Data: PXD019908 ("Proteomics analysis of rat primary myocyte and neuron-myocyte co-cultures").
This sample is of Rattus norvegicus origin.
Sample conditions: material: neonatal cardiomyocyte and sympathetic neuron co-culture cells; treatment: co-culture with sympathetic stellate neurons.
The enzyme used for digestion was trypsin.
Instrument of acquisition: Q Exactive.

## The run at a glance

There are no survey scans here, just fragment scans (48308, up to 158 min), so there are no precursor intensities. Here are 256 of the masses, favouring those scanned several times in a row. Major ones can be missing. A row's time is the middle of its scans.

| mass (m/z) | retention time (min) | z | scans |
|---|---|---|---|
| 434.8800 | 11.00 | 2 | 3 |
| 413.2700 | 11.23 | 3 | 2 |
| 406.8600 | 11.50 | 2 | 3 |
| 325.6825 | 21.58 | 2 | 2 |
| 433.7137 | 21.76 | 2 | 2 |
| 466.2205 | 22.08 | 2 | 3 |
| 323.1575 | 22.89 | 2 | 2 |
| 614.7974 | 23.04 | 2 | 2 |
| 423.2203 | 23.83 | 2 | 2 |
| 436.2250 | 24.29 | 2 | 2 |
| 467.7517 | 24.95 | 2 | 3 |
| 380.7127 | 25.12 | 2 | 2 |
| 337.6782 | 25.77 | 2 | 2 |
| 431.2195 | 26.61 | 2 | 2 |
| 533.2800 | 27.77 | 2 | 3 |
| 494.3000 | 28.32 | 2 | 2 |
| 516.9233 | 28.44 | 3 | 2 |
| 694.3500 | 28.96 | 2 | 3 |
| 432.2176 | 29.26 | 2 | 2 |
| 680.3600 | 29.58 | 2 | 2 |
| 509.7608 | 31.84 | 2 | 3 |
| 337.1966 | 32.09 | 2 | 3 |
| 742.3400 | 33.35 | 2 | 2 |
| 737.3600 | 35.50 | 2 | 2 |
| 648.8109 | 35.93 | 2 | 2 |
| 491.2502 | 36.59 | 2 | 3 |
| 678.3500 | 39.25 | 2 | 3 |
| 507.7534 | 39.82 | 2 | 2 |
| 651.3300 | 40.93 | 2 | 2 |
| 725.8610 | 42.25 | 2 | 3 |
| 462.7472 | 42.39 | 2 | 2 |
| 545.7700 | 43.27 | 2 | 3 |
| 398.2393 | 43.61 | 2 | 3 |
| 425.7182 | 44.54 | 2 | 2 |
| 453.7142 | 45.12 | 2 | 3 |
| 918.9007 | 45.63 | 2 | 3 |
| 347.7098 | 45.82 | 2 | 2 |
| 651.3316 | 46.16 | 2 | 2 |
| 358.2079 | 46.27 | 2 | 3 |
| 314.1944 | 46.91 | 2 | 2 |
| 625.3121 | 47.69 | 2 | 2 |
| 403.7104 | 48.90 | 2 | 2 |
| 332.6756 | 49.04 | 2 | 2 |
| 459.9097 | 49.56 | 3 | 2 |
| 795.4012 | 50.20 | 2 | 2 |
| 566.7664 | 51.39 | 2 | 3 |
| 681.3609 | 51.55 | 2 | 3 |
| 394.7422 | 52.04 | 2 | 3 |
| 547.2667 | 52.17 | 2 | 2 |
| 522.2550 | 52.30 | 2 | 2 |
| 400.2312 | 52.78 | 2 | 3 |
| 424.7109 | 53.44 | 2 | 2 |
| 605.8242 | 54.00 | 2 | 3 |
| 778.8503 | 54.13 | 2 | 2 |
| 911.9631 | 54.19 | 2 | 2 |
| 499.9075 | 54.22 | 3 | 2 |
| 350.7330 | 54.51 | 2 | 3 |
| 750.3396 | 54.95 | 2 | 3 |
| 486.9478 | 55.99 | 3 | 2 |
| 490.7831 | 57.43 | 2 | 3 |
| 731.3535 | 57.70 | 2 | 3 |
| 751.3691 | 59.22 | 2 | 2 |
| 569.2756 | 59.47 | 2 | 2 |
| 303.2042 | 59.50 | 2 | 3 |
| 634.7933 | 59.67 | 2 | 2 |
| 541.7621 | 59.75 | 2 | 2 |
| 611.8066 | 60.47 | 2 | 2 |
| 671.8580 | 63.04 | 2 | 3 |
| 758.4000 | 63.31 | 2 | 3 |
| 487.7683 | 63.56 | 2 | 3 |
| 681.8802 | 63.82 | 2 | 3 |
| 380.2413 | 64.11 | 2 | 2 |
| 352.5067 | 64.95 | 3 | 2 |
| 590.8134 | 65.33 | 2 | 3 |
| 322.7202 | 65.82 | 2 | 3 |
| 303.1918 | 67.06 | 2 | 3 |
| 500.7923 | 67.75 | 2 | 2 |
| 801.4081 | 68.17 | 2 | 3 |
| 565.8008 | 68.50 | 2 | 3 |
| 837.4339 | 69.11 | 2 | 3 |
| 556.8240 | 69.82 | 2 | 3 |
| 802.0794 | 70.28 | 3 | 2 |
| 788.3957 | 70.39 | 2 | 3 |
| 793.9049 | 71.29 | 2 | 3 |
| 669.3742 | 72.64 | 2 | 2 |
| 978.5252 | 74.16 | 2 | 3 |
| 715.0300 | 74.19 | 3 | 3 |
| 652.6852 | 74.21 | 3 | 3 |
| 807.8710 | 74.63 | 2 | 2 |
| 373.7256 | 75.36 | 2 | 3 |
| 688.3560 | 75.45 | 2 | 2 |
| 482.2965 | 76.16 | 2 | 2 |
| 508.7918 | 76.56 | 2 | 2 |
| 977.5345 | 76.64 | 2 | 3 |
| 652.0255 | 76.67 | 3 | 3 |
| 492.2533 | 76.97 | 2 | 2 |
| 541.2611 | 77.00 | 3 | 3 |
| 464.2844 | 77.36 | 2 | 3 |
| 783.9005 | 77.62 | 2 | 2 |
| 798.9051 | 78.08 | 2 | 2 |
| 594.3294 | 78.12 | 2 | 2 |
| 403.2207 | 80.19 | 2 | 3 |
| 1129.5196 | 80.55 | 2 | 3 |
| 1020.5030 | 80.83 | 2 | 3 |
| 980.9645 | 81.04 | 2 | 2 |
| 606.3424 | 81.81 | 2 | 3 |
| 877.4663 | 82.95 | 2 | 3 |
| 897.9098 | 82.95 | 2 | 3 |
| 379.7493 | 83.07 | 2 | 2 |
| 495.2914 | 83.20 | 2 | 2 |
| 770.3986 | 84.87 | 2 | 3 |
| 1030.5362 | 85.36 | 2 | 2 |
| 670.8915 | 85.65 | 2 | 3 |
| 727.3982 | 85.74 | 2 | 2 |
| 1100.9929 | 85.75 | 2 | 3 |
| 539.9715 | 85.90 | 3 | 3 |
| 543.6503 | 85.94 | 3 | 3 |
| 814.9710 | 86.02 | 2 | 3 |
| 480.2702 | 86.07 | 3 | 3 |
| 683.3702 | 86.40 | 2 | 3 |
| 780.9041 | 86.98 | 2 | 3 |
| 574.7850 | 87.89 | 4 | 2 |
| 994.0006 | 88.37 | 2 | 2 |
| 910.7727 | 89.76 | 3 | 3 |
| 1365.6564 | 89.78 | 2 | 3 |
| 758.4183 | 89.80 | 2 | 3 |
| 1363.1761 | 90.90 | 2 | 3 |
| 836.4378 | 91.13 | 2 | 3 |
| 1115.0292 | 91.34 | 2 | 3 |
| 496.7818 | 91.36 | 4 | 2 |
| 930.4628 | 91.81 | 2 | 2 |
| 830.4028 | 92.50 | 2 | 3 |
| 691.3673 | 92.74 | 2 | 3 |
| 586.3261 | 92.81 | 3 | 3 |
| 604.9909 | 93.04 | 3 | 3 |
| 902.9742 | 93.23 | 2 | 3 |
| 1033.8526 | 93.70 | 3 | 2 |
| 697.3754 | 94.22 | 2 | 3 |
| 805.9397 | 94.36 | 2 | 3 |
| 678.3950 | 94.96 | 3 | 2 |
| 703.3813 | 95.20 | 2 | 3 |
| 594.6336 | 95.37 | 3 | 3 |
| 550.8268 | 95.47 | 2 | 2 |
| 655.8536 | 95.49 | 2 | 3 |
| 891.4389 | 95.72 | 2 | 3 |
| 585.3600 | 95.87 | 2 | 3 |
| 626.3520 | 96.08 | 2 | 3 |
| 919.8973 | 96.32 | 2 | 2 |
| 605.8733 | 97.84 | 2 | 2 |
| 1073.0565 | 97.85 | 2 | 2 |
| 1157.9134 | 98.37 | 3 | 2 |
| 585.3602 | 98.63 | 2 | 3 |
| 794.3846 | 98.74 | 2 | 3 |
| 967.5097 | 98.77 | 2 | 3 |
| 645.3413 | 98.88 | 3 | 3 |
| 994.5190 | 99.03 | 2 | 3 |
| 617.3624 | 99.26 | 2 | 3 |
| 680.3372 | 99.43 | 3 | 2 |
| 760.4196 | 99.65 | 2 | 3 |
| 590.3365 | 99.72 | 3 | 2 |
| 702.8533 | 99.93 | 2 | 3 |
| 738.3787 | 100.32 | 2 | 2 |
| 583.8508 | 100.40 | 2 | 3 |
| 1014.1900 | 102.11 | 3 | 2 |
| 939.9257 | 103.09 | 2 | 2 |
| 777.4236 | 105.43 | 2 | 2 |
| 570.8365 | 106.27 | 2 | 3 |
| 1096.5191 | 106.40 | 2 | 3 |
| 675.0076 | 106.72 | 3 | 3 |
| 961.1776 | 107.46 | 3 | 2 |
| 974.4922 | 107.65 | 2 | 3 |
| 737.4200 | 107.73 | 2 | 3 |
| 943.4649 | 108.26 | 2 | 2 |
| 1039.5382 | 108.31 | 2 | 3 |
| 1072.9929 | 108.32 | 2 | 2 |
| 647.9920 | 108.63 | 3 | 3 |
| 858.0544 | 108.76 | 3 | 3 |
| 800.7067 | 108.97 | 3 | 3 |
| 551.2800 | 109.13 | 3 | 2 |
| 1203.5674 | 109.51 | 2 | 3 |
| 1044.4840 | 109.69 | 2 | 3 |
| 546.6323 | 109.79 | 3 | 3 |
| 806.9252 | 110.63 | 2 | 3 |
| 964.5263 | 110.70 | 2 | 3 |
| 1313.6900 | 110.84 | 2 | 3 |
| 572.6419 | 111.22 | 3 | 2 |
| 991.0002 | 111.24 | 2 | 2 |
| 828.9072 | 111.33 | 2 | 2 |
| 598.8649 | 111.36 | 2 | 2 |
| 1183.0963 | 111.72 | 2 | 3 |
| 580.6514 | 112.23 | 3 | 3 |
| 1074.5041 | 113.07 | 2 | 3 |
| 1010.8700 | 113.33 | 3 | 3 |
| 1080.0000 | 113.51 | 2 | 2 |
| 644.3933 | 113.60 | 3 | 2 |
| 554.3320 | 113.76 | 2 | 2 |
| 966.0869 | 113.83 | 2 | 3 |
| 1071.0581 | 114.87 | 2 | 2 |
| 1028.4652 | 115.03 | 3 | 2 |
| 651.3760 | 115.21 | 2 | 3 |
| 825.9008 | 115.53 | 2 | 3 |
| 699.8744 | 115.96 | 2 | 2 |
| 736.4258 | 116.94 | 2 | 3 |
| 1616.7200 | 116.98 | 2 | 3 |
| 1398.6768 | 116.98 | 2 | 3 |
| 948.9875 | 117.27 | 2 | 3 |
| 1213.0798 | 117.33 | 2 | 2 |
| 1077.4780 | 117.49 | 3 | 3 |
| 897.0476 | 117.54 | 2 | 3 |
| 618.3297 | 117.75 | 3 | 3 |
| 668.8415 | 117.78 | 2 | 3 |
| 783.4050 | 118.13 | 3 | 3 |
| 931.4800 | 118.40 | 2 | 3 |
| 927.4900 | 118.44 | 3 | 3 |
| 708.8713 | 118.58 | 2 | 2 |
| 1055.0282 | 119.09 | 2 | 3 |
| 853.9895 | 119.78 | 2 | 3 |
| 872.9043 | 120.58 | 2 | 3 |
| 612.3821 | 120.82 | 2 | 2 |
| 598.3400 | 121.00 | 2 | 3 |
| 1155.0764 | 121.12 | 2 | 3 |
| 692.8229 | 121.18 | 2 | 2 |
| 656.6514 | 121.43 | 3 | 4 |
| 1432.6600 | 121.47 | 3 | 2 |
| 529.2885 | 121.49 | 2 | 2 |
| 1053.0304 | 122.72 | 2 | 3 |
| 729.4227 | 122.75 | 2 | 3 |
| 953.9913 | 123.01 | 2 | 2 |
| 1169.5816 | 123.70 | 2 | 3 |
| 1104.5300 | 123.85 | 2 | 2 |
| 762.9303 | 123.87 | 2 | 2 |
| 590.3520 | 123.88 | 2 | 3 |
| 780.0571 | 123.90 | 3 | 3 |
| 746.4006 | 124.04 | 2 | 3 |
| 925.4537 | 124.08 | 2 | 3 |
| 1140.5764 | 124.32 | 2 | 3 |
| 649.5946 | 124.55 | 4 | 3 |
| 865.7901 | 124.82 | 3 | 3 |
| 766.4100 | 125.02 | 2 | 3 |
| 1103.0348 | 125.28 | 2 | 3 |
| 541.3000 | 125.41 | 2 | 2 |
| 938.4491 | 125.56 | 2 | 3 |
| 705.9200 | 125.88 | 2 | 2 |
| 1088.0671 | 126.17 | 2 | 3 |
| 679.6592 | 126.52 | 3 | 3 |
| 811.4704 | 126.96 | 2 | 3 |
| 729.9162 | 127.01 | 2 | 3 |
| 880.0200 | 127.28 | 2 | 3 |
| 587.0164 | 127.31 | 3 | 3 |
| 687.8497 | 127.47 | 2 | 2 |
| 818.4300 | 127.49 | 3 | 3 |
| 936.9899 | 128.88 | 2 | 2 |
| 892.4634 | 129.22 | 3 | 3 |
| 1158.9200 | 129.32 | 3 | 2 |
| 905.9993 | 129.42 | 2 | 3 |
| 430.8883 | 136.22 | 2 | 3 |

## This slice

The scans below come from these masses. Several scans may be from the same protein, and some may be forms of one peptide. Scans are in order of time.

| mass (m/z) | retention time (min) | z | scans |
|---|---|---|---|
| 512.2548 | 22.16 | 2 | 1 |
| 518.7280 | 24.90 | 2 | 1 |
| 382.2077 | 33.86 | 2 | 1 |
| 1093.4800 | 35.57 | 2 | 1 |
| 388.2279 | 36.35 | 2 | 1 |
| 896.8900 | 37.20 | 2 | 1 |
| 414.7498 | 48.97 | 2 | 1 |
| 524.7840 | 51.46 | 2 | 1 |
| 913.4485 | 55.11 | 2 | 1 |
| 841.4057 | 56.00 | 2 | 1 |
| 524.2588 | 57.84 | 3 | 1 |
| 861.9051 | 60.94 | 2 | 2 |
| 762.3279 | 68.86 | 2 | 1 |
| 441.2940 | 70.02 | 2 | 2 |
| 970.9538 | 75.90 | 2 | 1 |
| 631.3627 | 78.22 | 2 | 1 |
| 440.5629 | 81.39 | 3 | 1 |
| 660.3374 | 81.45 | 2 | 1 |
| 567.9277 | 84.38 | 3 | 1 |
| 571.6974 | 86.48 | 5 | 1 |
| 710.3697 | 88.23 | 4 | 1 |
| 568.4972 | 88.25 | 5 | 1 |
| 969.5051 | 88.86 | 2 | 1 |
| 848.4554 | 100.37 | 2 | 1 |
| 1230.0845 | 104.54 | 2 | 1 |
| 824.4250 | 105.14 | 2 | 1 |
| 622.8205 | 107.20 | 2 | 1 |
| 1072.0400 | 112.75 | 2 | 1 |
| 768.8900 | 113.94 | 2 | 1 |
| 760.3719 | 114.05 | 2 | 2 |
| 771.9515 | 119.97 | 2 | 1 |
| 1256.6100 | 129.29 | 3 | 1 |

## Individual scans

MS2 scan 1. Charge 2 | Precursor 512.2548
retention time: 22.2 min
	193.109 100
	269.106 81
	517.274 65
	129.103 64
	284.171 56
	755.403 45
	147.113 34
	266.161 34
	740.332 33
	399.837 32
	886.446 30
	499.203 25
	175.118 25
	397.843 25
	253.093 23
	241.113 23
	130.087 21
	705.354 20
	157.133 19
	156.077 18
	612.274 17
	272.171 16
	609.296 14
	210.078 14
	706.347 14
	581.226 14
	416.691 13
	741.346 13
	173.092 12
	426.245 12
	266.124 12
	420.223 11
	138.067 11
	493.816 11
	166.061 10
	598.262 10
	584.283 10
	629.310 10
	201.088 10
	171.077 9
Rank 1: HMTEIQHK - 0.99
Protein: ATP-dependent RNA helicase (Ddx18, Q5XHY0)
Fragment ions: 269.106 is b2 | 129.103 is y1-H2O | 284.171 is y2 | 755.403 is y6 | 147.113 is y1 | 266.161 is y2-H2O | 740.332 is b6 | 886.446 is y7 | 499.203 is b4 | 241.113 is a2 | 130.087 is y1-NH3 | 612.274 is b5 | 584.283 is a5

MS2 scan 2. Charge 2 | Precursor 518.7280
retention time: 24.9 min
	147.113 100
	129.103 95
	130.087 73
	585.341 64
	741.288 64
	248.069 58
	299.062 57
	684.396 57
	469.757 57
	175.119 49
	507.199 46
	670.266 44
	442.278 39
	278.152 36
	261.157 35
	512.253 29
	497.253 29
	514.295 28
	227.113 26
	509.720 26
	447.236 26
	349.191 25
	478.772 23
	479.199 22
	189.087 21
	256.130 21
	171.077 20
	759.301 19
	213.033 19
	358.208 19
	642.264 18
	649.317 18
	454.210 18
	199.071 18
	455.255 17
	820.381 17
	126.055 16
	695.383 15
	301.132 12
Rank 1: ESGNHYAMK - 0.99
Protein: cAMP-dependent protein kinase catalytic subunit alpha (Prkaca, P27791)
Fragment ions: 147.113 is y1 | 129.103 is y1-H2O | 130.087 is y1-NH3 | 741.288 is b7-H2O | 507.199 is b5-H2O | 670.266 is b6-H2O | 278.152 is y2 | 512.253 is y4 | 509.720 is prec-H2O(2+) | 349.191 is y3 | 189.087 is a2 | 759.301 is b7 | 649.317 is y5 | 454.210 is y8(2+) | 199.071 is b2-H2O | 820.381 is y7 | 301.132 is internal HY

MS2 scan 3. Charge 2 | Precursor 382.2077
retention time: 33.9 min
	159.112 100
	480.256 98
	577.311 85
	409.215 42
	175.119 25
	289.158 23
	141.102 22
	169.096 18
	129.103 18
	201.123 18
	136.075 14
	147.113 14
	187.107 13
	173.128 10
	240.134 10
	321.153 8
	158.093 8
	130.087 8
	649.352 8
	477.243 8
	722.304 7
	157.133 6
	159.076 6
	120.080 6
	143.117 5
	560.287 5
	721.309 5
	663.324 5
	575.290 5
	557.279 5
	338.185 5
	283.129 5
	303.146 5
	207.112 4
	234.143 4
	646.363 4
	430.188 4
Rank 1: SVPAAYR - 0.99
Protein: Cation-dependent mannose-6-phosphate receptor (M6pr, Q6AY20)
Fragment ions: 159.112 is a2 | 480.256 is y4 | 577.311 is y5 | 409.215 is y3 | 175.119 is y1 | 289.158 is y5(2+) | 169.096 is b2-H2O | 136.075 is imm. Y | 187.107 is b2 | 240.134 is internal PAA | 321.153 is y2-NH3 | 158.093 is y1-NH3 | 560.287 is y5-NH3 | 338.185 is y2

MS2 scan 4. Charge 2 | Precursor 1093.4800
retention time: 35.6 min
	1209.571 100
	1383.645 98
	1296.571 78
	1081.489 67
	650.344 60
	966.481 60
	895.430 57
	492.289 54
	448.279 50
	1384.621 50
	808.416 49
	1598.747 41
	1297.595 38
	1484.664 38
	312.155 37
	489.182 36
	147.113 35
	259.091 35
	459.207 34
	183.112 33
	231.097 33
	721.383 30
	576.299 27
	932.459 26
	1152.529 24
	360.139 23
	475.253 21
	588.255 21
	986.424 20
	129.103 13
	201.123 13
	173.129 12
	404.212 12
Rank 1: VTEEENTSSGADASSASDTTVK - 0.99
Protein: E3 SUMO-protein ligase RanBP2 (Ranbp2, A0A8I5YC36)
Fragment ions: 1209.571 is y13 | 1383.645 is y15 | 1296.571 is y14 | 1081.489 is y11 | 650.344 is y6 | 966.481 is y10 | 895.430 is y9 | 448.279 is y4 | 808.416 is y8 | 1598.747 is y17 | 1484.664 is y16 | 312.155 is b3-H2O | 489.182 is internal TEEE | 147.113 is y1 | 259.091 is internal EE | 459.207 is b4 | 183.112 is b2-H2O | 231.097 is internal TE | 721.383 is y7 | 1152.529 is y12 | 588.255 is b5 | 129.103 is y1-H2O | 201.123 is b2 | 173.129 is a2

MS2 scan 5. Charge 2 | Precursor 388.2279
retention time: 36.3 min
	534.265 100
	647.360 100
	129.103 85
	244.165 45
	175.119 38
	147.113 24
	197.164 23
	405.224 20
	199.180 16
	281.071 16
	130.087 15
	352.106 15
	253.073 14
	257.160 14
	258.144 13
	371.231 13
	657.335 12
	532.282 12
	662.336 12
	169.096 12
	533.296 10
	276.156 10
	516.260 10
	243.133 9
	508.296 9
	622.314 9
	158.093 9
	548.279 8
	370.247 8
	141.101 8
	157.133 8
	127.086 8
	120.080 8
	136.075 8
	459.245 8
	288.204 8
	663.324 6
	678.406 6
Rank 1: KGAVC(cam)LK - 0.85
Protein: RCG28590 (rCG_28590, A6HW83)
Fragment ions: 647.360 is y6 | 129.103 is y1-H2O | 147.113 is y1 | 130.087 is y1-NH3 | 257.160 is b3 | 169.096 is b2-NH3 | 516.260 is b5

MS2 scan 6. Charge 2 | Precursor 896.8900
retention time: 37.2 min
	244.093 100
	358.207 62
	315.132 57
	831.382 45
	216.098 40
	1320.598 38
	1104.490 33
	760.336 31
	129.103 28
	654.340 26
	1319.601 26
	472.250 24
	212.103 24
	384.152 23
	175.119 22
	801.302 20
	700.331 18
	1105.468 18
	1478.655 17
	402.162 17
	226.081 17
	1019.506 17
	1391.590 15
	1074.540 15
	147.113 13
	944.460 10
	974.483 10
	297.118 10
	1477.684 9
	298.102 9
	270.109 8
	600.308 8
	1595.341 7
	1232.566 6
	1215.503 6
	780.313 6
Rank 1: NEASASQC(cam)IAC(cam)QNPNK isolated at M+1 - 0.99
Protein: E3 SUMO-protein ligase RanBP2 (Ranbp2, A0A8I5YC36)
Fragment ions: 244.093 is b2 | 358.207 is y3 | 315.132 is b3 | 831.382 is y7 | 216.098 is a2 | 1320.598 is y11 isotope | 1104.490 is y9 | 760.336 is y6 | 129.103 is y1-H2O | 1319.601 is y11 | 472.250 is y4 | 212.103 is internal NP | 384.152 is b4-H2O | 402.162 is b4 | 226.081 is b2-H2O | 147.113 is y1 | 944.460 is y8 | 297.118 is b3-H2O | 298.102 is b3-NH3 | 600.308 is y5 | 1232.566 is y10 | 1215.503 is y10-NH3

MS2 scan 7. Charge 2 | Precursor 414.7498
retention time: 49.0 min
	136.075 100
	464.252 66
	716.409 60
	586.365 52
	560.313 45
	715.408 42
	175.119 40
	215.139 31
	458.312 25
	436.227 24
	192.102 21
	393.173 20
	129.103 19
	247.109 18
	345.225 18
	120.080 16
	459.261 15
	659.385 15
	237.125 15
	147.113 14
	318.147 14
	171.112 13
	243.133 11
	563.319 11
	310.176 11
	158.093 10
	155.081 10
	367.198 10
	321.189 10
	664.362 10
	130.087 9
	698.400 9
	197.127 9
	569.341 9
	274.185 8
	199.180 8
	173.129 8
Rank 1: IEQLAVR - 0.99
Protein: E3 SUMO-protein ligase RanBP2 (Ranbp2, A0A8I5YC36)
Fragment ions: 586.365 is y5 | 715.408 is y6 | 175.119 is y1 | 215.139 is a2 | 458.312 is y4 | 345.225 is y3 | 243.133 is b2 | 158.093 is y1-NH3 | 569.341 is y5-NH3 | 274.185 is y2

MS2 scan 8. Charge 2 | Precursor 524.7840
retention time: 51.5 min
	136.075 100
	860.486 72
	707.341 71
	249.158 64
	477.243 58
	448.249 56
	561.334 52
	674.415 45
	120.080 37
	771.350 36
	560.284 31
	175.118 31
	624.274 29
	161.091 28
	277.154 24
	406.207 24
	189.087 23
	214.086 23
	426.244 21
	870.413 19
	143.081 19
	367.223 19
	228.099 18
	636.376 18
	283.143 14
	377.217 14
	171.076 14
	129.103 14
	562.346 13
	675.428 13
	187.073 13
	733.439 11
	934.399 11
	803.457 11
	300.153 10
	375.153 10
Rank 1: STGELLATTR - 0.99
Protein: Evolutionarily conserved signaling intermediate in Toll pathway, mitochondrial (Ecsit, Q5XIC2)
Fragment ions: 860.486 is y8 | 448.249 is y4 | 561.334 is y5 | 674.415 is y6 | 175.118 is y1 | 161.091 is a2 | 189.087 is b2 | 228.099 is b3-H2O | 377.217 is y3 | 171.076 is b2-H2O | 803.457 is y7 | 300.153 is internal GEL | 375.153 is b4

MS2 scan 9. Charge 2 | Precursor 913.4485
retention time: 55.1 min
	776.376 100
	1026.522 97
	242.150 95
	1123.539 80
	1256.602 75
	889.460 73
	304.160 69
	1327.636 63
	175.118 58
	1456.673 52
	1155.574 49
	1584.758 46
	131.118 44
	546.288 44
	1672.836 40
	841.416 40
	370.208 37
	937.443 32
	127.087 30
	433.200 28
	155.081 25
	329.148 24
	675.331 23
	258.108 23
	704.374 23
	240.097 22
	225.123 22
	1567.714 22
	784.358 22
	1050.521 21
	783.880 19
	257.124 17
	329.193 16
Rank 1: LQQEATEHITEIEER - 0.99
Protein: Elastin microfibril interfacer 1 (Emilin1, A0A8I6AGS7)
Fragment ions: 776.376 is y6 | 1026.522 is y8 | 242.150 is b2 | 1256.602 is y10 | 889.460 is y7 | 304.160 is y2 | 1327.636 is y11 | 175.118 is y1 | 1456.673 is y12 | 1155.574 is y9 | 1584.758 is y13 | 546.288 is y4 | 370.208 is b3 | 937.443 is b8 | 433.200 is y3 | 675.331 is y5 | 258.108 is internal QE | 240.097 is internal QE-H2O | 225.123 is b2-NH3 | 1567.714 is y13-NH3 | 784.358 is y13-NH3(2+) | 1050.521 is b9 | 783.880 is y13-H2O(2+) | 257.124 is internal QQ

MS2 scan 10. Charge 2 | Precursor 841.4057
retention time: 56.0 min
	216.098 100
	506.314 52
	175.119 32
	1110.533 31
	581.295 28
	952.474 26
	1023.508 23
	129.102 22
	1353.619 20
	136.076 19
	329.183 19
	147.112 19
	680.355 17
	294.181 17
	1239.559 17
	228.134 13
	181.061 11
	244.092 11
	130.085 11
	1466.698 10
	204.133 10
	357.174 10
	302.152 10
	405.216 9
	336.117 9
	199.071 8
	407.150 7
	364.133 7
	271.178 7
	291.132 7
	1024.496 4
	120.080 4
Rank 1: SQLNESAGSQVGTEFK - 0.99
Protein: E3 SUMO-protein ligase RanBP2 (Ranbp2, A0A8I5YC36)
Fragment ions: 216.098 is b2 | 1110.533 is y11 | 581.295 is y5 | 952.474 is y9 | 1023.508 is y10 | 129.102 is y1-H2O | 1353.619 is y13 | 329.183 is b3 | 147.112 is y1 | 680.355 is y6 | 294.181 is y2 | 228.134 is internal LN | 244.092 is internal NE | 130.085 is y1-NH3 | 1466.698 is y14 | 357.174 is internal LNE | 405.216 is y3-H2O | 199.071 is b2-NH3 | 120.080 is imm. F

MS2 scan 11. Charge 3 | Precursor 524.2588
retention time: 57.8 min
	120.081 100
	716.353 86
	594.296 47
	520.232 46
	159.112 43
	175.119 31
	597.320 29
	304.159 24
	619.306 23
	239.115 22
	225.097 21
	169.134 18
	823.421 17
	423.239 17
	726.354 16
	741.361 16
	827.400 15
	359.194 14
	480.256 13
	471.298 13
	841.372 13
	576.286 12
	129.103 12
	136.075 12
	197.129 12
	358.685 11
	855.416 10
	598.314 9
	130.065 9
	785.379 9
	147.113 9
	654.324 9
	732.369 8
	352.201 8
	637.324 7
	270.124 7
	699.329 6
Rank 1: HTLAGNFNPVSEER - 0.99
Protein: Cation-dependent mannose-6-phosphate receptor (M6pr, Q6AY20)
Fragment ions: 120.081 is imm. F | 716.353 is y6 | 594.296 is b6 | 520.232 is y4 | 175.119 is y1 | 304.159 is y2 | 619.306 is y5 | 239.115 is b2 | 169.134 is internal PV-CO | 423.239 is b4 | 741.361 is b7 | 480.256 is b5 | 576.286 is b6-H2O | 197.129 is internal PV | 358.685 is y6(2+) | 855.416 is b8 | 352.201 is b3 | 699.329 is y6-NH3

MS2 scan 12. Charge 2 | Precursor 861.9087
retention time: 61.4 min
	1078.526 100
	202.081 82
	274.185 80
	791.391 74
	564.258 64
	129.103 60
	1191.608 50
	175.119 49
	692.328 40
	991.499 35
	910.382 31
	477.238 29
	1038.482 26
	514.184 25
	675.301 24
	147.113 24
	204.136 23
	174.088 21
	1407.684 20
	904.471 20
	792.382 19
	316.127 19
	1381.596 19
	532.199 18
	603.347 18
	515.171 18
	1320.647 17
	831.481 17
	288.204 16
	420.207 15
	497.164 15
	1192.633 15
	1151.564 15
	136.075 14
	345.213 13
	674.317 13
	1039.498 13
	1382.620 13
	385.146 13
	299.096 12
Rank 1: NSNSEISSIVQSGSEGK - 0.99
Protein: E3 SUMO-protein ligase RanBP2 (Ranbp2, A0A8I5YC36)
Fragment ions: 1078.526 is y11 | 202.081 is b2 | 791.391 is y8 | 564.258 is y6 | 129.103 is y1-H2O | 1191.608 is y12 | 692.328 is y7 | 991.499 is y10 | 477.238 is y5 | 514.184 is b5-H2O | 675.301 is y7-NH3 | 147.113 is y1 | 204.136 is y2 | 174.088 is a2 | 1407.684 is y14 | 904.471 is y9 | 316.127 is b3 | 532.199 is b5 | 515.171 is b5-NH3 | 1320.647 is y13 | 420.207 is y4 | 674.317 is y7-H2O | 385.146 is b4-H2O | 299.096 is b3-NH3

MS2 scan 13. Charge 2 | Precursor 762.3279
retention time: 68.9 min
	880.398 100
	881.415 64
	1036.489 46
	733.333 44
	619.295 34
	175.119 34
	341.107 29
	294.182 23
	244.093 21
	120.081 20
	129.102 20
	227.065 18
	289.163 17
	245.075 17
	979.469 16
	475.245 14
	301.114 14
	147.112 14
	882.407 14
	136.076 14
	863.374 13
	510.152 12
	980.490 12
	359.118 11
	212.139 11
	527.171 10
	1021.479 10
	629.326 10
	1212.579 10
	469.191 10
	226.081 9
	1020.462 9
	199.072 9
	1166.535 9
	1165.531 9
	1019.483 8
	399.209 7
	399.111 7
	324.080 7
Rank 1: EDNEGVFNGSWGGR - 0.99
Protein: Alpha-aminoadipic semialdehyde dehydrogenase (Aldh7a1, Q64057)
Fragment ions: 880.398 is y8 | 1036.489 is y10 | 733.333 is y7 | 619.295 is y6 | 175.119 is y1 | 341.107 is b3-H2O | 244.093 is internal NE | 120.081 is imm. F | 227.065 is b2-H2O | 289.163 is y3 | 245.075 is b2 | 979.469 is y9 | 301.114 is internal NEG | 863.374 is y8-NH3 | 359.118 is b3 | 527.171 is b5-H2O | 226.081 is internal NE-H2O | 1166.535 is y11 isotope | 1165.531 is y11

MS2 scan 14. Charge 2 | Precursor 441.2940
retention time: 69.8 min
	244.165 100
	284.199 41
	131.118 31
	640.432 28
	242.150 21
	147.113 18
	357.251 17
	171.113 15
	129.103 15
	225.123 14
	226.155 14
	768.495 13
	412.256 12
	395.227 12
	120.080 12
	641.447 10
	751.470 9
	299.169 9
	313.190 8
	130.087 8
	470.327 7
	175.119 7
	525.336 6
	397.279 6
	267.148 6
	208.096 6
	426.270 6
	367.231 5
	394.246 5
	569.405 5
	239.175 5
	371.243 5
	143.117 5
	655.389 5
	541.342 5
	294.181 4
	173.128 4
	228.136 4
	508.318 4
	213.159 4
Rank 1: QLAILVPK - 0.75; LQAILVPK - 0.20
Protein: LRRGT00146 (Q6QI62), if the peptide is right
Fragment ions (first sequence): 244.165 is y2 | 640.432 is y6 | 242.150 is b2 | 147.113 is y1 | 129.103 is y1-H2O | 225.123 is b2-NH3 | 226.155 is y2-H2O | 313.190 is b3 | 130.087 is y1-NH3 | 397.279 is internal AILV | 426.270 is b4 | 569.405 is y5 | 213.159 is internal LV

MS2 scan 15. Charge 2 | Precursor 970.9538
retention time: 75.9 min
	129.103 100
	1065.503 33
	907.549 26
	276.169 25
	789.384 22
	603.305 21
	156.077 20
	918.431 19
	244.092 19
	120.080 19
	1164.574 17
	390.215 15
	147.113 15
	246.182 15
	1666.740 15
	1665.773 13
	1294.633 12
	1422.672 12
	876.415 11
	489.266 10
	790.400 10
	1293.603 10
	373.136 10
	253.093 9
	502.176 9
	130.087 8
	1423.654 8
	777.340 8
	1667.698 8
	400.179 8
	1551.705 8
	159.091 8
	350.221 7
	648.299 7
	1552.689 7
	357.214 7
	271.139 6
Rank 1: FKNEEEVFEWNNEVK - 0.99
Protein: Alpha-aminoadipic semialdehyde dehydrogenase (Aldh7a1, Q64057)
Fragment ions: 129.103 is y1-H2O | 1065.503 is y8 | 276.169 is b2 | 789.384 is y6 | 603.305 is y5 | 918.431 is y7 | 244.092 is internal NE | 120.080 is imm. F | 1164.574 is y9 | 390.215 is b3 | 147.113 is y1 | 246.182 is y2 | 1422.672 is y11 | 876.415 is b7 | 489.266 is y4 | 1293.603 is y10 | 373.136 is internal NEE | 502.176 is internal NEEE | 130.087 is y1-NH3 | 777.340 is b6 | 1551.705 is y12 | 159.091 is imm. W | 648.299 is b5 | 357.214 is y3-H2O

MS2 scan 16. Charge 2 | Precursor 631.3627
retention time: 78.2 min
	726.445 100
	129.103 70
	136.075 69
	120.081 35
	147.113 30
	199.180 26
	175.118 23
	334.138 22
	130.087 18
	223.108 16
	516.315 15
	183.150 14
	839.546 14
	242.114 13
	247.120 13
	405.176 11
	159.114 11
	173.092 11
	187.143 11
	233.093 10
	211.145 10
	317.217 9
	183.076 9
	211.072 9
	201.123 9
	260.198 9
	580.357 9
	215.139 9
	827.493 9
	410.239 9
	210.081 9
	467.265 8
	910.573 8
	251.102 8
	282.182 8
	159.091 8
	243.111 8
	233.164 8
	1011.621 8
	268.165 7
Rank 1: YSTALPLAQGIK - 0.99
Protein: Alpha-aminoadipic semialdehyde dehydrogenase (Aldh7a1, Q64057)
Fragment ions: 726.445 is y7 | 129.103 is y1-H2O | 136.075 is imm. Y | 147.113 is y1 | 334.138 is b3-H2O | 130.087 is y1-NH3 | 223.108 is a2 | 516.315 is y5 | 183.150 is internal LP-CO | 839.546 is y8 | 405.176 is b4-H2O | 173.092 is internal TA | 233.093 is b2-H2O | 211.145 is internal LP | 317.217 is y3 | 260.198 is y2 | 410.239 is internal PLAQ | 467.265 is internal PLAQG | 910.573 is y9 | 251.102 is b2 | 282.182 is internal ALP | 1011.621 is y10

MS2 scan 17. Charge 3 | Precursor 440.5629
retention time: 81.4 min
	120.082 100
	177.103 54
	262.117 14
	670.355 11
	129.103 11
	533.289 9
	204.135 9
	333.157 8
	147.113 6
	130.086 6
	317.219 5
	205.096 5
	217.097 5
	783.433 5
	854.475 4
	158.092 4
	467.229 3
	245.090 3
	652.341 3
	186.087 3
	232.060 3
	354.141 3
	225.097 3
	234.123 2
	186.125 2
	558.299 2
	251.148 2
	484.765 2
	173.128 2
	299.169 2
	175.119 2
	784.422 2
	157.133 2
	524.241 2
Rank 1: GFFNALHSELGK - 0.99
Protein: Dehydrogenase/reductase 7 (Dhrs7, D4A0T8)
Fragment ions: 120.082 is imm. F | 177.103 is a2 | 262.117 is internal FN | 670.355 is y6 | 129.103 is y1-H2O | 533.289 is y5 | 204.135 is y2 | 333.157 is internal FNA | 147.113 is y1 | 130.086 is y1-NH3 | 317.219 is y3 | 205.096 is b2 | 783.433 is y7 | 854.475 is y8 | 158.092 is internal NA-CO | 467.229 is internal LHSE | 652.341 is y6-H2O | 186.087 is internal NA | 354.141 is internal HSE | 225.097 is internal HS | 234.123 is internal FN-CO | 186.125 is y2-H2O | 558.299 is y10(2+) | 484.765 is y9(2+) | 299.169 is internal NAL

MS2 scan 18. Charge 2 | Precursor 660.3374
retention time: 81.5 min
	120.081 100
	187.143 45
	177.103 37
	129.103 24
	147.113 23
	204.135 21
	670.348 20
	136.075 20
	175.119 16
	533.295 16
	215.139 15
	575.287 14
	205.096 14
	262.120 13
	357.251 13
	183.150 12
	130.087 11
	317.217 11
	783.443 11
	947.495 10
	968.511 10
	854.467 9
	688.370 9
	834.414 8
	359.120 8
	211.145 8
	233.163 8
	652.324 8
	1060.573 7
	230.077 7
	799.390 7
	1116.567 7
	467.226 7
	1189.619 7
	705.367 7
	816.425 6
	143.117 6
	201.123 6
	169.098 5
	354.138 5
Same neutral mass as scan 17, in a different charge state and at about the same time. Recurring here: scan 17's b2, y1, y2, y3, y5, y6, y7 and y8.
Rank 1: GFFNALHSELGK - 0.99
Protein: Dehydrogenase/reductase 7 (Dhrs7, D4A0T8)
Fragment ions: 120.081 is imm. F | 177.103 is a2 | 129.103 is y1-H2O | 147.113 is y1 | 204.135 is y2 | 670.348 is y6 | 533.295 is y5 | 205.096 is b2 | 262.120 is internal FN | 130.087 is y1-NH3 | 317.217 is y3 | 783.443 is y7 | 968.511 is y9 | 854.467 is y8 | 1116.567 is b10 | 467.226 is internal LHSE | 354.138 is internal HSE

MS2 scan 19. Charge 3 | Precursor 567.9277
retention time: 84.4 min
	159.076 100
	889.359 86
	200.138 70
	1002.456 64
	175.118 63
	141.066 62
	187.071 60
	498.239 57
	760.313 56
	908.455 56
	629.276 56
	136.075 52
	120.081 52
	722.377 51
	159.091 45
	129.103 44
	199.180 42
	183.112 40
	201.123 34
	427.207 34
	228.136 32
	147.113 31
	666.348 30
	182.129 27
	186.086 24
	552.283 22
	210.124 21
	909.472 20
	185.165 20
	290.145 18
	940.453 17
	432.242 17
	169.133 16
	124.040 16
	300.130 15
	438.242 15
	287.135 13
Rank 1: GETGQNLLEMMAHDR - 0.99
Protein: E3 SUMO-protein ligase RanBP2 (Ranbp2, A0A8I5YC36)
Fragment ions: 159.076 is a2 | 889.359 is y7 | 200.138 is internal NL-CO | 1002.456 is y8 | 175.118 is y1 | 187.071 is b2 | 498.239 is y4 | 760.313 is y6 | 629.276 is y5 | 427.207 is y3 | 228.136 is internal NL | 186.086 is internal GQ | 290.145 is y2 | 300.130 is internal GQN | 287.135 is internal TGQ

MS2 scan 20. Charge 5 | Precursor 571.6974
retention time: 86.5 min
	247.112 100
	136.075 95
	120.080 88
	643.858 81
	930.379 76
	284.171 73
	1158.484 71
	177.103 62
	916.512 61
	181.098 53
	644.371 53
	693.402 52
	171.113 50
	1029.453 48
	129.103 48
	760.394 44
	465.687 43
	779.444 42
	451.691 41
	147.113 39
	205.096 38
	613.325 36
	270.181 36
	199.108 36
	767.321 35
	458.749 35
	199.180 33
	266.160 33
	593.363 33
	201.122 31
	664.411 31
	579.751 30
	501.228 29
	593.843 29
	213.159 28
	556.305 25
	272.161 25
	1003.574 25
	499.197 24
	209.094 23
Rank 1: VM(ox)DHPGNYVEPTIVTGLVHDAPIVHK - 0.99
Protein: Alpha-aminoadipic semialdehyde dehydrogenase (Aldh7a1, Q64057)
Fragment ions: 247.112 is b2 | 136.075 is imm. Y | 643.858 is y12(2+) | 930.379 is b8 | 284.171 is y2 | 1158.484 is b10 | 916.512 is y8 | 181.098 is internal PT-H2O | 693.402 is y13(2+) | 171.113 is internal GL | 1029.453 is b9 | 129.103 is y1-H2O | 465.687 is b8(2+) | 779.444 is y7 | 147.113 is y1 | 270.181 is internal GLV | 199.108 is internal PT | 767.321 is b7 | 458.749 is y8(2+) | 266.160 is y2-H2O | 201.122 is internal VT | 664.411 is y6 | 579.751 is b10(2+) | 213.159 is internal IV | 272.161 is internal TGL | 499.197 is b4

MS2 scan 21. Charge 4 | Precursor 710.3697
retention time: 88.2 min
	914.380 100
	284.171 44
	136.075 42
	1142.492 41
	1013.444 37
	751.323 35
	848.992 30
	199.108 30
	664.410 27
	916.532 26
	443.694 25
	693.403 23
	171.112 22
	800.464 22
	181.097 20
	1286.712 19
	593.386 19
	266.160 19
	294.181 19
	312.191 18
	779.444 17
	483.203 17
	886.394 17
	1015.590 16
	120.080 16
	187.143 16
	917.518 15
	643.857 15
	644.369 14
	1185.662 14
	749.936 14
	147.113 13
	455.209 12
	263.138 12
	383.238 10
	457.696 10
Against scan 20, this peptide measures about 16.00 Da lighter. The peaks in common include that scan's y1, y2, y6, y7, y12(2+) and y13(2+). Shifted by that mass, divided by the ion's charge: that scan's b4 to 483.203, b7 to 751.323, b8 to 914.380, b8(2+) to 457.696, b9 to 1013.444.
Rank 1: VMDHPGNYVEPTIVTGLVHDAPIVHK - 0.99
Protein: Alpha-aminoadipic semialdehyde dehydrogenase (Aldh7a1, Q64057)
Fragment ions: 914.380 is b8 | 284.171 is y2 | 136.075 is imm. Y | 1142.492 is b10 | 1013.444 is b9 | 751.323 is b7 | 848.992 is y16(2+) | 199.108 is internal PT | 664.410 is y6 | 693.403 is y13(2+) | 171.112 is internal GL | 800.464 is y15(2+) | 181.097 is internal PT-H2O | 1286.712 is y12 | 593.386 is y5 | 266.160 is y2-H2O | 294.181 is internal PTI-H2O | 312.191 is internal PTI | 779.444 is y7 | 483.203 is b4 | 643.857 is y12(2+) | 1185.662 is y11 | 749.936 is y14(2+) | 147.113 is y1 | 455.209 is a4 | 263.138 is internal YV | 383.238 is y3 | 457.696 is b8(2+)

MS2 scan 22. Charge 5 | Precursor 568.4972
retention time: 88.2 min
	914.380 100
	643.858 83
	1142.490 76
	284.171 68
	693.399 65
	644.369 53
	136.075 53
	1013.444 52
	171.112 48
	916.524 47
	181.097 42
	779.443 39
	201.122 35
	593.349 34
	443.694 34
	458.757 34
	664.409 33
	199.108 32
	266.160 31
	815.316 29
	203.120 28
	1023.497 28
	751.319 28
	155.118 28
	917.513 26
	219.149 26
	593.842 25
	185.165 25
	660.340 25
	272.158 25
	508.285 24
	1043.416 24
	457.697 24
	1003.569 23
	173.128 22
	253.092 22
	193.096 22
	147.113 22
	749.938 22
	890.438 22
Same neutral mass as scan 21, at another charge and at about the same time. Recurring here: that scan's b10, y1, y2, y6, y7, y12(2+), y13(2+) and y14(2+).
Rank 1: VMDHPGNYVEPTIVTGLVHDAPIVHK - 0.99
Protein: Alpha-aminoadipic semialdehyde dehydrogenase (Aldh7a1, Q64057)
Fragment ions: 914.380 is b8 | 643.858 is y12(2+) | 1142.490 is b10 | 284.171 is y2 | 693.399 is y13(2+) | 136.075 is imm. Y | 1013.444 is b9 | 171.112 is internal GL | 181.097 is internal PT-H2O | 779.443 is y7 | 201.122 is internal VT | 593.349 is y11(2+) | 458.757 is y8(2+) | 664.409 is y6 | 199.108 is internal PT | 266.160 is y2-H2O | 203.120 is a2 | 751.319 is b7 | 272.158 is internal TGL | 508.285 is y9(2+) | 457.697 is b8(2+) | 173.128 is internal VT-CO | 253.092 is internal DH | 147.113 is y1 | 749.938 is y14(2+)

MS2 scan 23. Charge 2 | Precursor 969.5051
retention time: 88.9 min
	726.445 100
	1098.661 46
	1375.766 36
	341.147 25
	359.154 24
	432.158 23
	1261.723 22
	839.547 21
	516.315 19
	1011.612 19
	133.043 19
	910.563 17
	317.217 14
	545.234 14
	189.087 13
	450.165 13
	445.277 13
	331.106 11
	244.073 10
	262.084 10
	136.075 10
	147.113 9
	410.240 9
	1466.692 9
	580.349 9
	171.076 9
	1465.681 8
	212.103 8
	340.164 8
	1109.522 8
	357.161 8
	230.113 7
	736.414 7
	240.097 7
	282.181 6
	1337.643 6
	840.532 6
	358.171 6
Relative to scan 16, the neutral mass is about 676.28 Da heavier. The peaks in common include scan 16's y1, y3, y5, y7, y8, y9 and y10.
Rank 1: STC(cam)TINYSTALPLAQGIK - 0.99
Protein: Alpha-aminoadipic semialdehyde dehydrogenase (Aldh7a1, Q64057)
Fragment ions: 726.445 is y7 | 1098.661 is y11 | 1375.766 is y13 | 432.158 is b4-H2O | 1261.723 is y12 | 839.547 is y8 | 516.315 is y5 | 1011.612 is y10 | 133.043 is imm. C(cam) | 910.563 is y9 | 317.217 is y3 | 545.234 is b5-H2O | 189.087 is b2 | 450.165 is b4 | 445.277 is y4 | 331.106 is b3-H2O | 244.073 is internal TC(cam)-H2O | 262.084 is internal TC(cam) | 136.075 is imm. Y | 147.113 is y1 | 410.240 is internal PLAQ | 580.349 is internal PLAQGI | 171.076 is b2-H2O | 736.414 is y14-NH3(2+) | 282.181 is internal ALP

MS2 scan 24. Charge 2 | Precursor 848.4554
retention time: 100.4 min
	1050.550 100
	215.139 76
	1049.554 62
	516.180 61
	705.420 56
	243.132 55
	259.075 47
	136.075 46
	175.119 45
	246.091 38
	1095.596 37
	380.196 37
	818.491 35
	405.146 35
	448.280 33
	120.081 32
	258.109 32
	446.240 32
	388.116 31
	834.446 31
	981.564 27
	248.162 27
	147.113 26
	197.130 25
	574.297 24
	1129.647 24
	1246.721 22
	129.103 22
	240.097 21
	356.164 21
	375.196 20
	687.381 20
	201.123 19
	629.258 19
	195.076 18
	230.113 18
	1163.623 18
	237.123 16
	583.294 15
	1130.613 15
Rank 1: ELMNLNYLGTVSLTK - 0.99
Protein: Dehydrogenase/reductase 7 (Dhrs7, D4A0T8)
Fragment ions: 215.139 is a2 | 705.420 is y7 | 243.132 is b2 | 136.075 is imm. Y | 1095.596 is y10 | 818.491 is y8 | 448.280 is y4 | 981.564 is y9 | 248.162 is y2 | 147.113 is y1 | 129.103 is y1-H2O | 356.164 is b3-H2O | 583.294 is b5-H2O

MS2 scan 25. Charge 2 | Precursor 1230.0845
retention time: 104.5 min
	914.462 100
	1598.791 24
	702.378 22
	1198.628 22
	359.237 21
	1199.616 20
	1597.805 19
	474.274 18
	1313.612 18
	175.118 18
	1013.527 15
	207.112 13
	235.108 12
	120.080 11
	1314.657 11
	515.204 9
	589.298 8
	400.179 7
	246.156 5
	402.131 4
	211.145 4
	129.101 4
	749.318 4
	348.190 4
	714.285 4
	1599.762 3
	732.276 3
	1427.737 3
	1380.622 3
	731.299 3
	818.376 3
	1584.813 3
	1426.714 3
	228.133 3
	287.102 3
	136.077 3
Rank 1: SFLGNDDIGNLDGQVPDLDDLAR - 0.99
Protein: E3 SUMO-protein ligase RanBP2 (Ranbp2, A0A8I5YC36)
Fragment ions: 914.462 is y8 | 702.378 is y6 | 1198.628 is y11 | 359.237 is y3 | 1597.805 is y15 | 474.274 is y4 | 1313.612 is y12 | 175.118 is y1 | 1013.527 is y9 | 207.112 is a2 | 235.108 is b2 | 120.080 is imm. F | 589.298 is y5 | 246.156 is y2 | 749.318 is b7 | 348.190 is b3 | 732.276 is b7-NH3 | 731.299 is b7-H2O | 1426.714 is y13 | 228.133 is internal NL

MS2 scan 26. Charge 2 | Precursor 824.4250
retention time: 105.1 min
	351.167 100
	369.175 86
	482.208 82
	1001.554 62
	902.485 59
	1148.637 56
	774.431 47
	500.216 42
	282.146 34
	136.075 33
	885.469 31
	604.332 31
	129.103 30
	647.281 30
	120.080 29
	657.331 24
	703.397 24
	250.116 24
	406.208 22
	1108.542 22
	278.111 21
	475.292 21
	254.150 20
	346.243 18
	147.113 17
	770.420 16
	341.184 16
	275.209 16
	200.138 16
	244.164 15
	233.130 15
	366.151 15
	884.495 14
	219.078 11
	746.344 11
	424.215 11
Rank 1: (pyro)-QAVSMFVQAVEEAKK - 0.99
Protein: Alpha-aminoadipic semialdehyde dehydrogenase (Aldh7a1, Q64057)
Fragment ions: 351.167 is b4-H2O | 369.175 is b4 | 482.208 is b5-H2O | 1001.554 is y9 | 902.485 is y8 | 1148.637 is y10 | 774.431 is y7 | 500.216 is b5 | 282.146 is b3 | 885.469 is y8-NH3 | 604.332 is y5 | 129.103 is y1-H2O | 647.281 is b6 | 120.080 is imm. F | 703.397 is y6 | 475.292 is y4 | 254.150 is a3 | 346.243 is y3 | 147.113 is y1 | 275.209 is y2 | 200.138 is internal AK | 884.495 is y8-H2O | 219.078 is internal SM | 746.344 is b7

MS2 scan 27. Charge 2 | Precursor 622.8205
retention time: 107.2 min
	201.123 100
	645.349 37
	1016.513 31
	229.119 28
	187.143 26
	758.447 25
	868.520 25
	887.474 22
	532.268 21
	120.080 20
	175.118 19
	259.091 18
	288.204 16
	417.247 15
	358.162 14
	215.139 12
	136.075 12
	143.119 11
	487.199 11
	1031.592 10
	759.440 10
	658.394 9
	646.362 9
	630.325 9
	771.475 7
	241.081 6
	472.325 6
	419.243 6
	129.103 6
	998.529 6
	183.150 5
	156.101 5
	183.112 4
Rank 1: DIEEIIDELR - 0.99
Protein: NADH dehydrogenase [ubiquinone] flavoprotein 2, mitochondrial (Ndufv2, P19234)
Fragment ions: 201.123 is a2 | 645.349 is y5 | 1016.513 is y8 | 229.119 is b2 | 758.447 is y6 | 887.474 is y7 | 532.268 is y4 | 175.118 is y1 | 259.091 is internal EE | 288.204 is y2 | 417.247 is y3 | 358.162 is b3 | 487.199 is b4 | 241.081 is internal EE-H2O | 998.529 is y8-H2O

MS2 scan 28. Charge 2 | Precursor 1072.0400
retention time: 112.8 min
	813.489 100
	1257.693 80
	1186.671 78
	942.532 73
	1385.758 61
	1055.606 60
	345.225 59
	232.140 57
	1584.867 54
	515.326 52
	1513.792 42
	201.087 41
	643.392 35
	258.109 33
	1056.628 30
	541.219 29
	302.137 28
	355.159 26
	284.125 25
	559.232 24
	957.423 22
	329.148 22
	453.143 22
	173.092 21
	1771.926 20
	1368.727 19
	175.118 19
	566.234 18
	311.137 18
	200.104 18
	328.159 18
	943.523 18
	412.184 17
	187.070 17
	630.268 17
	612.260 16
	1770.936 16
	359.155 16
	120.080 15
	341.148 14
Rank 1: AETAGEAQQAMLEGLQGILGR - 0.99
Protein: Elastin microfibril interfacer 1 (Emilin1, A0A8I6AGS7)
Fragment ions: 813.489 is y8 | 1257.693 is y12 | 1186.671 is y11 | 942.532 is y9 | 1385.758 is y13 | 1055.606 is y10 | 345.225 is y3 | 232.140 is y2 | 1584.867 is y15 | 515.326 is y5 | 1513.792 is y14 | 201.087 is b2 | 643.392 is y6 | 258.109 is internal AGE | 541.219 is b6-H2O | 302.137 is b3 | 355.159 is b4-H2O | 284.125 is b3-H2O | 559.232 is b6 | 957.423 is b10 | 173.092 is a2 | 1771.926 is y17 isotope | 1368.727 is y13-NH3 | 175.118 is y1 | 200.104 is internal AQ | 328.159 is internal AQQ | 412.184 is b5-H2O | 187.070 is internal GE | 630.268 is b7 | 612.260 is b7-H2O | 1770.936 is y17 | 359.155 is internal ETAG

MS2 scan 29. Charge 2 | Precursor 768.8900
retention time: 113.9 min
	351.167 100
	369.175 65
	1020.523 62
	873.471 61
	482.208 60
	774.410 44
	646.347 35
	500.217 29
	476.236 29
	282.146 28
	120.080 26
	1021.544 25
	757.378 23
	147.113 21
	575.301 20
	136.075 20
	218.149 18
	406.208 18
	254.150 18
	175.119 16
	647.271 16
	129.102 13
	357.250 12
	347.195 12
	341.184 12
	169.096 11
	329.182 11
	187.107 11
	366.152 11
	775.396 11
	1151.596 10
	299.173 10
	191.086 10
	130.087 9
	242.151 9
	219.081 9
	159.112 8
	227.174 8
Rank 1: QAVSMFVQAVEEAK - 0.99
Protein: Alpha-aminoadipic semialdehyde dehydrogenase (Aldh7a1, Q64057)
Fragment ions: 369.175 is b4-NH3 | 1020.523 is y9 | 873.471 is y8 | 774.410 is y7 | 646.347 is y6 | 500.217 is b5-NH3 | 476.236 is y4 | 282.146 is b3-NH3 | 120.080 is imm. F | 757.378 is y7-NH3 | 147.113 is y1 | 575.301 is y5 | 218.149 is y2 | 129.102 is y1-H2O | 347.195 is y3 | 169.096 is internal VS-H2O | 329.182 is y3-H2O | 187.107 is internal VS | 366.152 is internal SMF | 1151.596 is y10 | 299.173 is b3 | 191.086 is internal SM-CO | 130.087 is y1-NH3 | 219.081 is internal SM | 159.112 is internal VS-CO

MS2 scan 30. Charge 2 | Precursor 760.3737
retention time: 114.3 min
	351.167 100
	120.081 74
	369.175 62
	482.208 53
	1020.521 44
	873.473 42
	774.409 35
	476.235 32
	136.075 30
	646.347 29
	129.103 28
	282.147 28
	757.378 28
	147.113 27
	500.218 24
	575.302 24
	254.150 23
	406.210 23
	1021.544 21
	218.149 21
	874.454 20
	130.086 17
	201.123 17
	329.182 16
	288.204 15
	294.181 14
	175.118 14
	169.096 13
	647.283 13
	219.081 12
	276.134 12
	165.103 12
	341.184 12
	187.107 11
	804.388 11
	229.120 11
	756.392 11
Compared with scan 29, the neutral mass is about 17.03 Da lighter. Recurring here: scan 29's y1, y2, y4, y5, y6, y7, y8 and y9. Moved by the same mass: that scan's b3 to 282.147.
Rank 1: (pyro)-QAVSMFVQAVEEAK - 0.99
Protein: Alpha-aminoadipic semialdehyde dehydrogenase (Aldh7a1, Q64057)
Fragment ions: 351.167 is b4-H2O | 120.081 is imm. F | 369.175 is b4 | 482.208 is b5-H2O | 1020.521 is y9 | 873.473 is y8 | 774.409 is y7 | 476.235 is y4 | 646.347 is y6 | 129.103 is y1-H2O | 282.147 is b3 | 757.378 is y7-NH3 | 147.113 is y1 | 500.218 is b5 | 575.302 is y5 | 254.150 is a3 | 218.149 is y2 | 130.086 is y1-NH3 | 201.123 is y2-NH3 | 329.182 is y3-H2O | 169.096 is internal VS-H2O | 647.283 is b6 | 219.081 is internal SM | 341.184 is a4 | 187.107 is internal VS | 229.120 is internal VE | 756.392 is y7-H2O

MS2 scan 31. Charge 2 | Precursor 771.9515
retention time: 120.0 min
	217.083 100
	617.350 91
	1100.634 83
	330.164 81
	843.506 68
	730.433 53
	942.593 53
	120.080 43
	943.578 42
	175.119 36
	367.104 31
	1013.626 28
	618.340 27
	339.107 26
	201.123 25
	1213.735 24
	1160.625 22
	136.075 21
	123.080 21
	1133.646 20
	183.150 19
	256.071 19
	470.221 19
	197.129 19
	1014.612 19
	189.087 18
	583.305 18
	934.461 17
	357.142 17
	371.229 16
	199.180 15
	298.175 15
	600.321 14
Rank 1: SEILSAVLIPLTMR - 0.99
Protein: Alpha-ketoglutarate-dependent dioxygenase FTO (Fto, Q2A121)
Fragment ions: 217.083 is b2 | 617.350 is y5 | 1100.634 is y10 | 330.164 is b3 | 843.506 is y7 | 730.433 is y6 | 942.593 is y8 | 175.119 is y1 | 1013.626 is y9 | 201.123 is internal LS | 1213.735 is y11 | 189.087 is a2 | 583.305 is b6-H2O | 371.229 is internal LSAV | 600.321 is y5-NH3

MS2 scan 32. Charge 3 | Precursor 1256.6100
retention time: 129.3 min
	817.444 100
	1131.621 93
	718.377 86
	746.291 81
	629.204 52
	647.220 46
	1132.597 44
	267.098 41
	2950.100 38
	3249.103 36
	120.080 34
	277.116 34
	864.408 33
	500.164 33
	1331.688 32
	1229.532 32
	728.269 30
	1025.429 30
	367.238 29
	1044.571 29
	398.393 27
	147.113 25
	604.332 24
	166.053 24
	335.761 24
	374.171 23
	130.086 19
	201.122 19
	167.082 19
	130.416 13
Rank 1: EADDSEVPSLPLGVTGAFEDTSFASLSNLVNENTLK isolated at M+1 - 0.60
Protein: ATP-dependent RNA helicase (Ddx18, Q5XHY0), if the peptide is right
Fragment ions: 817.444 is y7 | 1131.621 is y10 | 718.377 is y6 | 746.291 is b7 | 629.204 is b6-H2O | 647.220 is b6 | 120.080 is imm. F | 500.164 is b5-H2O | 728.269 is b7-H2O | 367.238 is internal PLGV | 1044.571 is y9 | 147.113 is y1 | 604.332 is y5 | 130.086 is y1-NH3 | 201.122 is internal SL

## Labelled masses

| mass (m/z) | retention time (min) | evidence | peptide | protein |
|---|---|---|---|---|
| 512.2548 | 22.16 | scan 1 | HMTEIQHK | Ddx18 |
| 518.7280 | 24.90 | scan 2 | ESGNHYAMK | Prkaca |
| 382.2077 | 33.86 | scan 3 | SVPAAYR | M6pr |
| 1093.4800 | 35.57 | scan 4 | VTEEENTSSGADASSASDTTVK | Ranbp2 |
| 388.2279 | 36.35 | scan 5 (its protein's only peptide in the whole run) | KGAVC(cam)LK | RCG28590 (A6HW83) (rests on one peptide) |
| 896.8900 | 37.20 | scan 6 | NEASASQC(cam)IAC(cam)QNPNK isolated at M+1 | Ranbp2 |
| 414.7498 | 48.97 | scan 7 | IEQLAVR | Ranbp2 |
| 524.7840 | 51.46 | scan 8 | STGELLATTR | Ecsit |
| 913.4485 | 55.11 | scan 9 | LQQEATEHITEIEER | Emilin1 |
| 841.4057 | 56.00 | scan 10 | SQLNESAGSQVGTEFK | Ranbp2 |
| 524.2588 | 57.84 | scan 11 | HTLAGNFNPVSEER | M6pr |
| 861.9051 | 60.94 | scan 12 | NSNSEISSIVQSGSEGK | Ranbp2 |
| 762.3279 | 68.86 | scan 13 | EDNEGVFNGSWGGR | Aldh7a1 |
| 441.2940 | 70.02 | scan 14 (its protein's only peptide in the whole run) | QLAILVPK (uncertain) | LRRGT00146 (Q6QI62), if the peptide is right (rests on one peptide) |
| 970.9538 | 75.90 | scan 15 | FKNEEEVFEWNNEVK | Aldh7a1 |
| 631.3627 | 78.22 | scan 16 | YSTALPLAQGIK | Aldh7a1 |
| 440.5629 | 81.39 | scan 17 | GFFNALHSELGK | Dhrs7 |
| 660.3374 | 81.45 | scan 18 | GFFNALHSELGK | Dhrs7 |
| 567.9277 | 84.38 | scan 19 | GETGQNLLEMMAHDR | Ranbp2 |
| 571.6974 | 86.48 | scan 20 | VM(ox)DHPGNYVEPTIVTGLVHDAPIVHK | Aldh7a1 |
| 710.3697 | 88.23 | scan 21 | VMDHPGNYVEPTIVTGLVHDAPIVHK | Aldh7a1 |
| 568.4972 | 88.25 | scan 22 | VMDHPGNYVEPTIVTGLVHDAPIVHK | Aldh7a1 |
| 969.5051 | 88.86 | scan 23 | STC(cam)TINYSTALPLAQGIK | Aldh7a1 |
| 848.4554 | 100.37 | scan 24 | ELMNLNYLGTVSLTK | Dhrs7 |
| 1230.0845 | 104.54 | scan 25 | SFLGNDDIGNLDGQVPDLDDLAR | Ranbp2 |
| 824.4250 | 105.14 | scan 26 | (pyro)-QAVSMFVQAVEEAKK | Aldh7a1 |
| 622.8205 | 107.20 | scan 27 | DIEEIIDELR | Ndufv2 |
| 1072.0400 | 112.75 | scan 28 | AETAGEAQQAMLEGLQGILGR | Emilin1 |
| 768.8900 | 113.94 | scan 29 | QAVSMFVQAVEEAK | Aldh7a1 |
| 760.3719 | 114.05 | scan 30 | (pyro)-QAVSMFVQAVEEAK | Aldh7a1 |
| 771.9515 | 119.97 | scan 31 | SEILSAVLIPLTMR | Fto |
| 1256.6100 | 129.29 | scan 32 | EADDSEVPSLPLGVTGAFEDTSFASLSNLVNENTLK isolated at M+1 (uncertain) | Ddx18, if the peptide is right |

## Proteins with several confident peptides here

- Scans 3 and 11: 2 peptides of Cation-dependent mannose-6-phosphate receptor (M6pr, Q6AY20). These scans cover residues 149-162 and 251-257 of its 278 residues.
- Scans 4, 6, 7, 10, 12, 19 and 25: 7 peptides of E3 SUMO-protein ligase RanBP2 (Ranbp2, A0A8I5YC36). These scans cover residues 336-350, 399-421, 1609-1624, 1701-1716, 2066-2087, 2431-2447 and 2907-2913 of its 3114 residues.
- Scans 9 and 28: 2 peptides of Elastin microfibril interfacer 1 (Emilin1, A0A8I6AGS7). These scans cover residues 569-589 and 740-754 of its 1064 residues.
- Scans 13, 15, 16, 20, 21, 22, 23, 26, 29 and 30: 7 peptides of Alpha-aminoadipic semialdehyde dehydrogenase (Aldh7a1, Q64057). These scans cover residues 49-62, 376-390, 401-426, 438-452 and 520-537 of its 539 residues.
- Scans 17, 18 and 24: 2 peptides of Dehydrogenase/reductase 7 (Dhrs7, D4A0T8). These scans cover residues 157-171 and 212-223 of its 338 residues.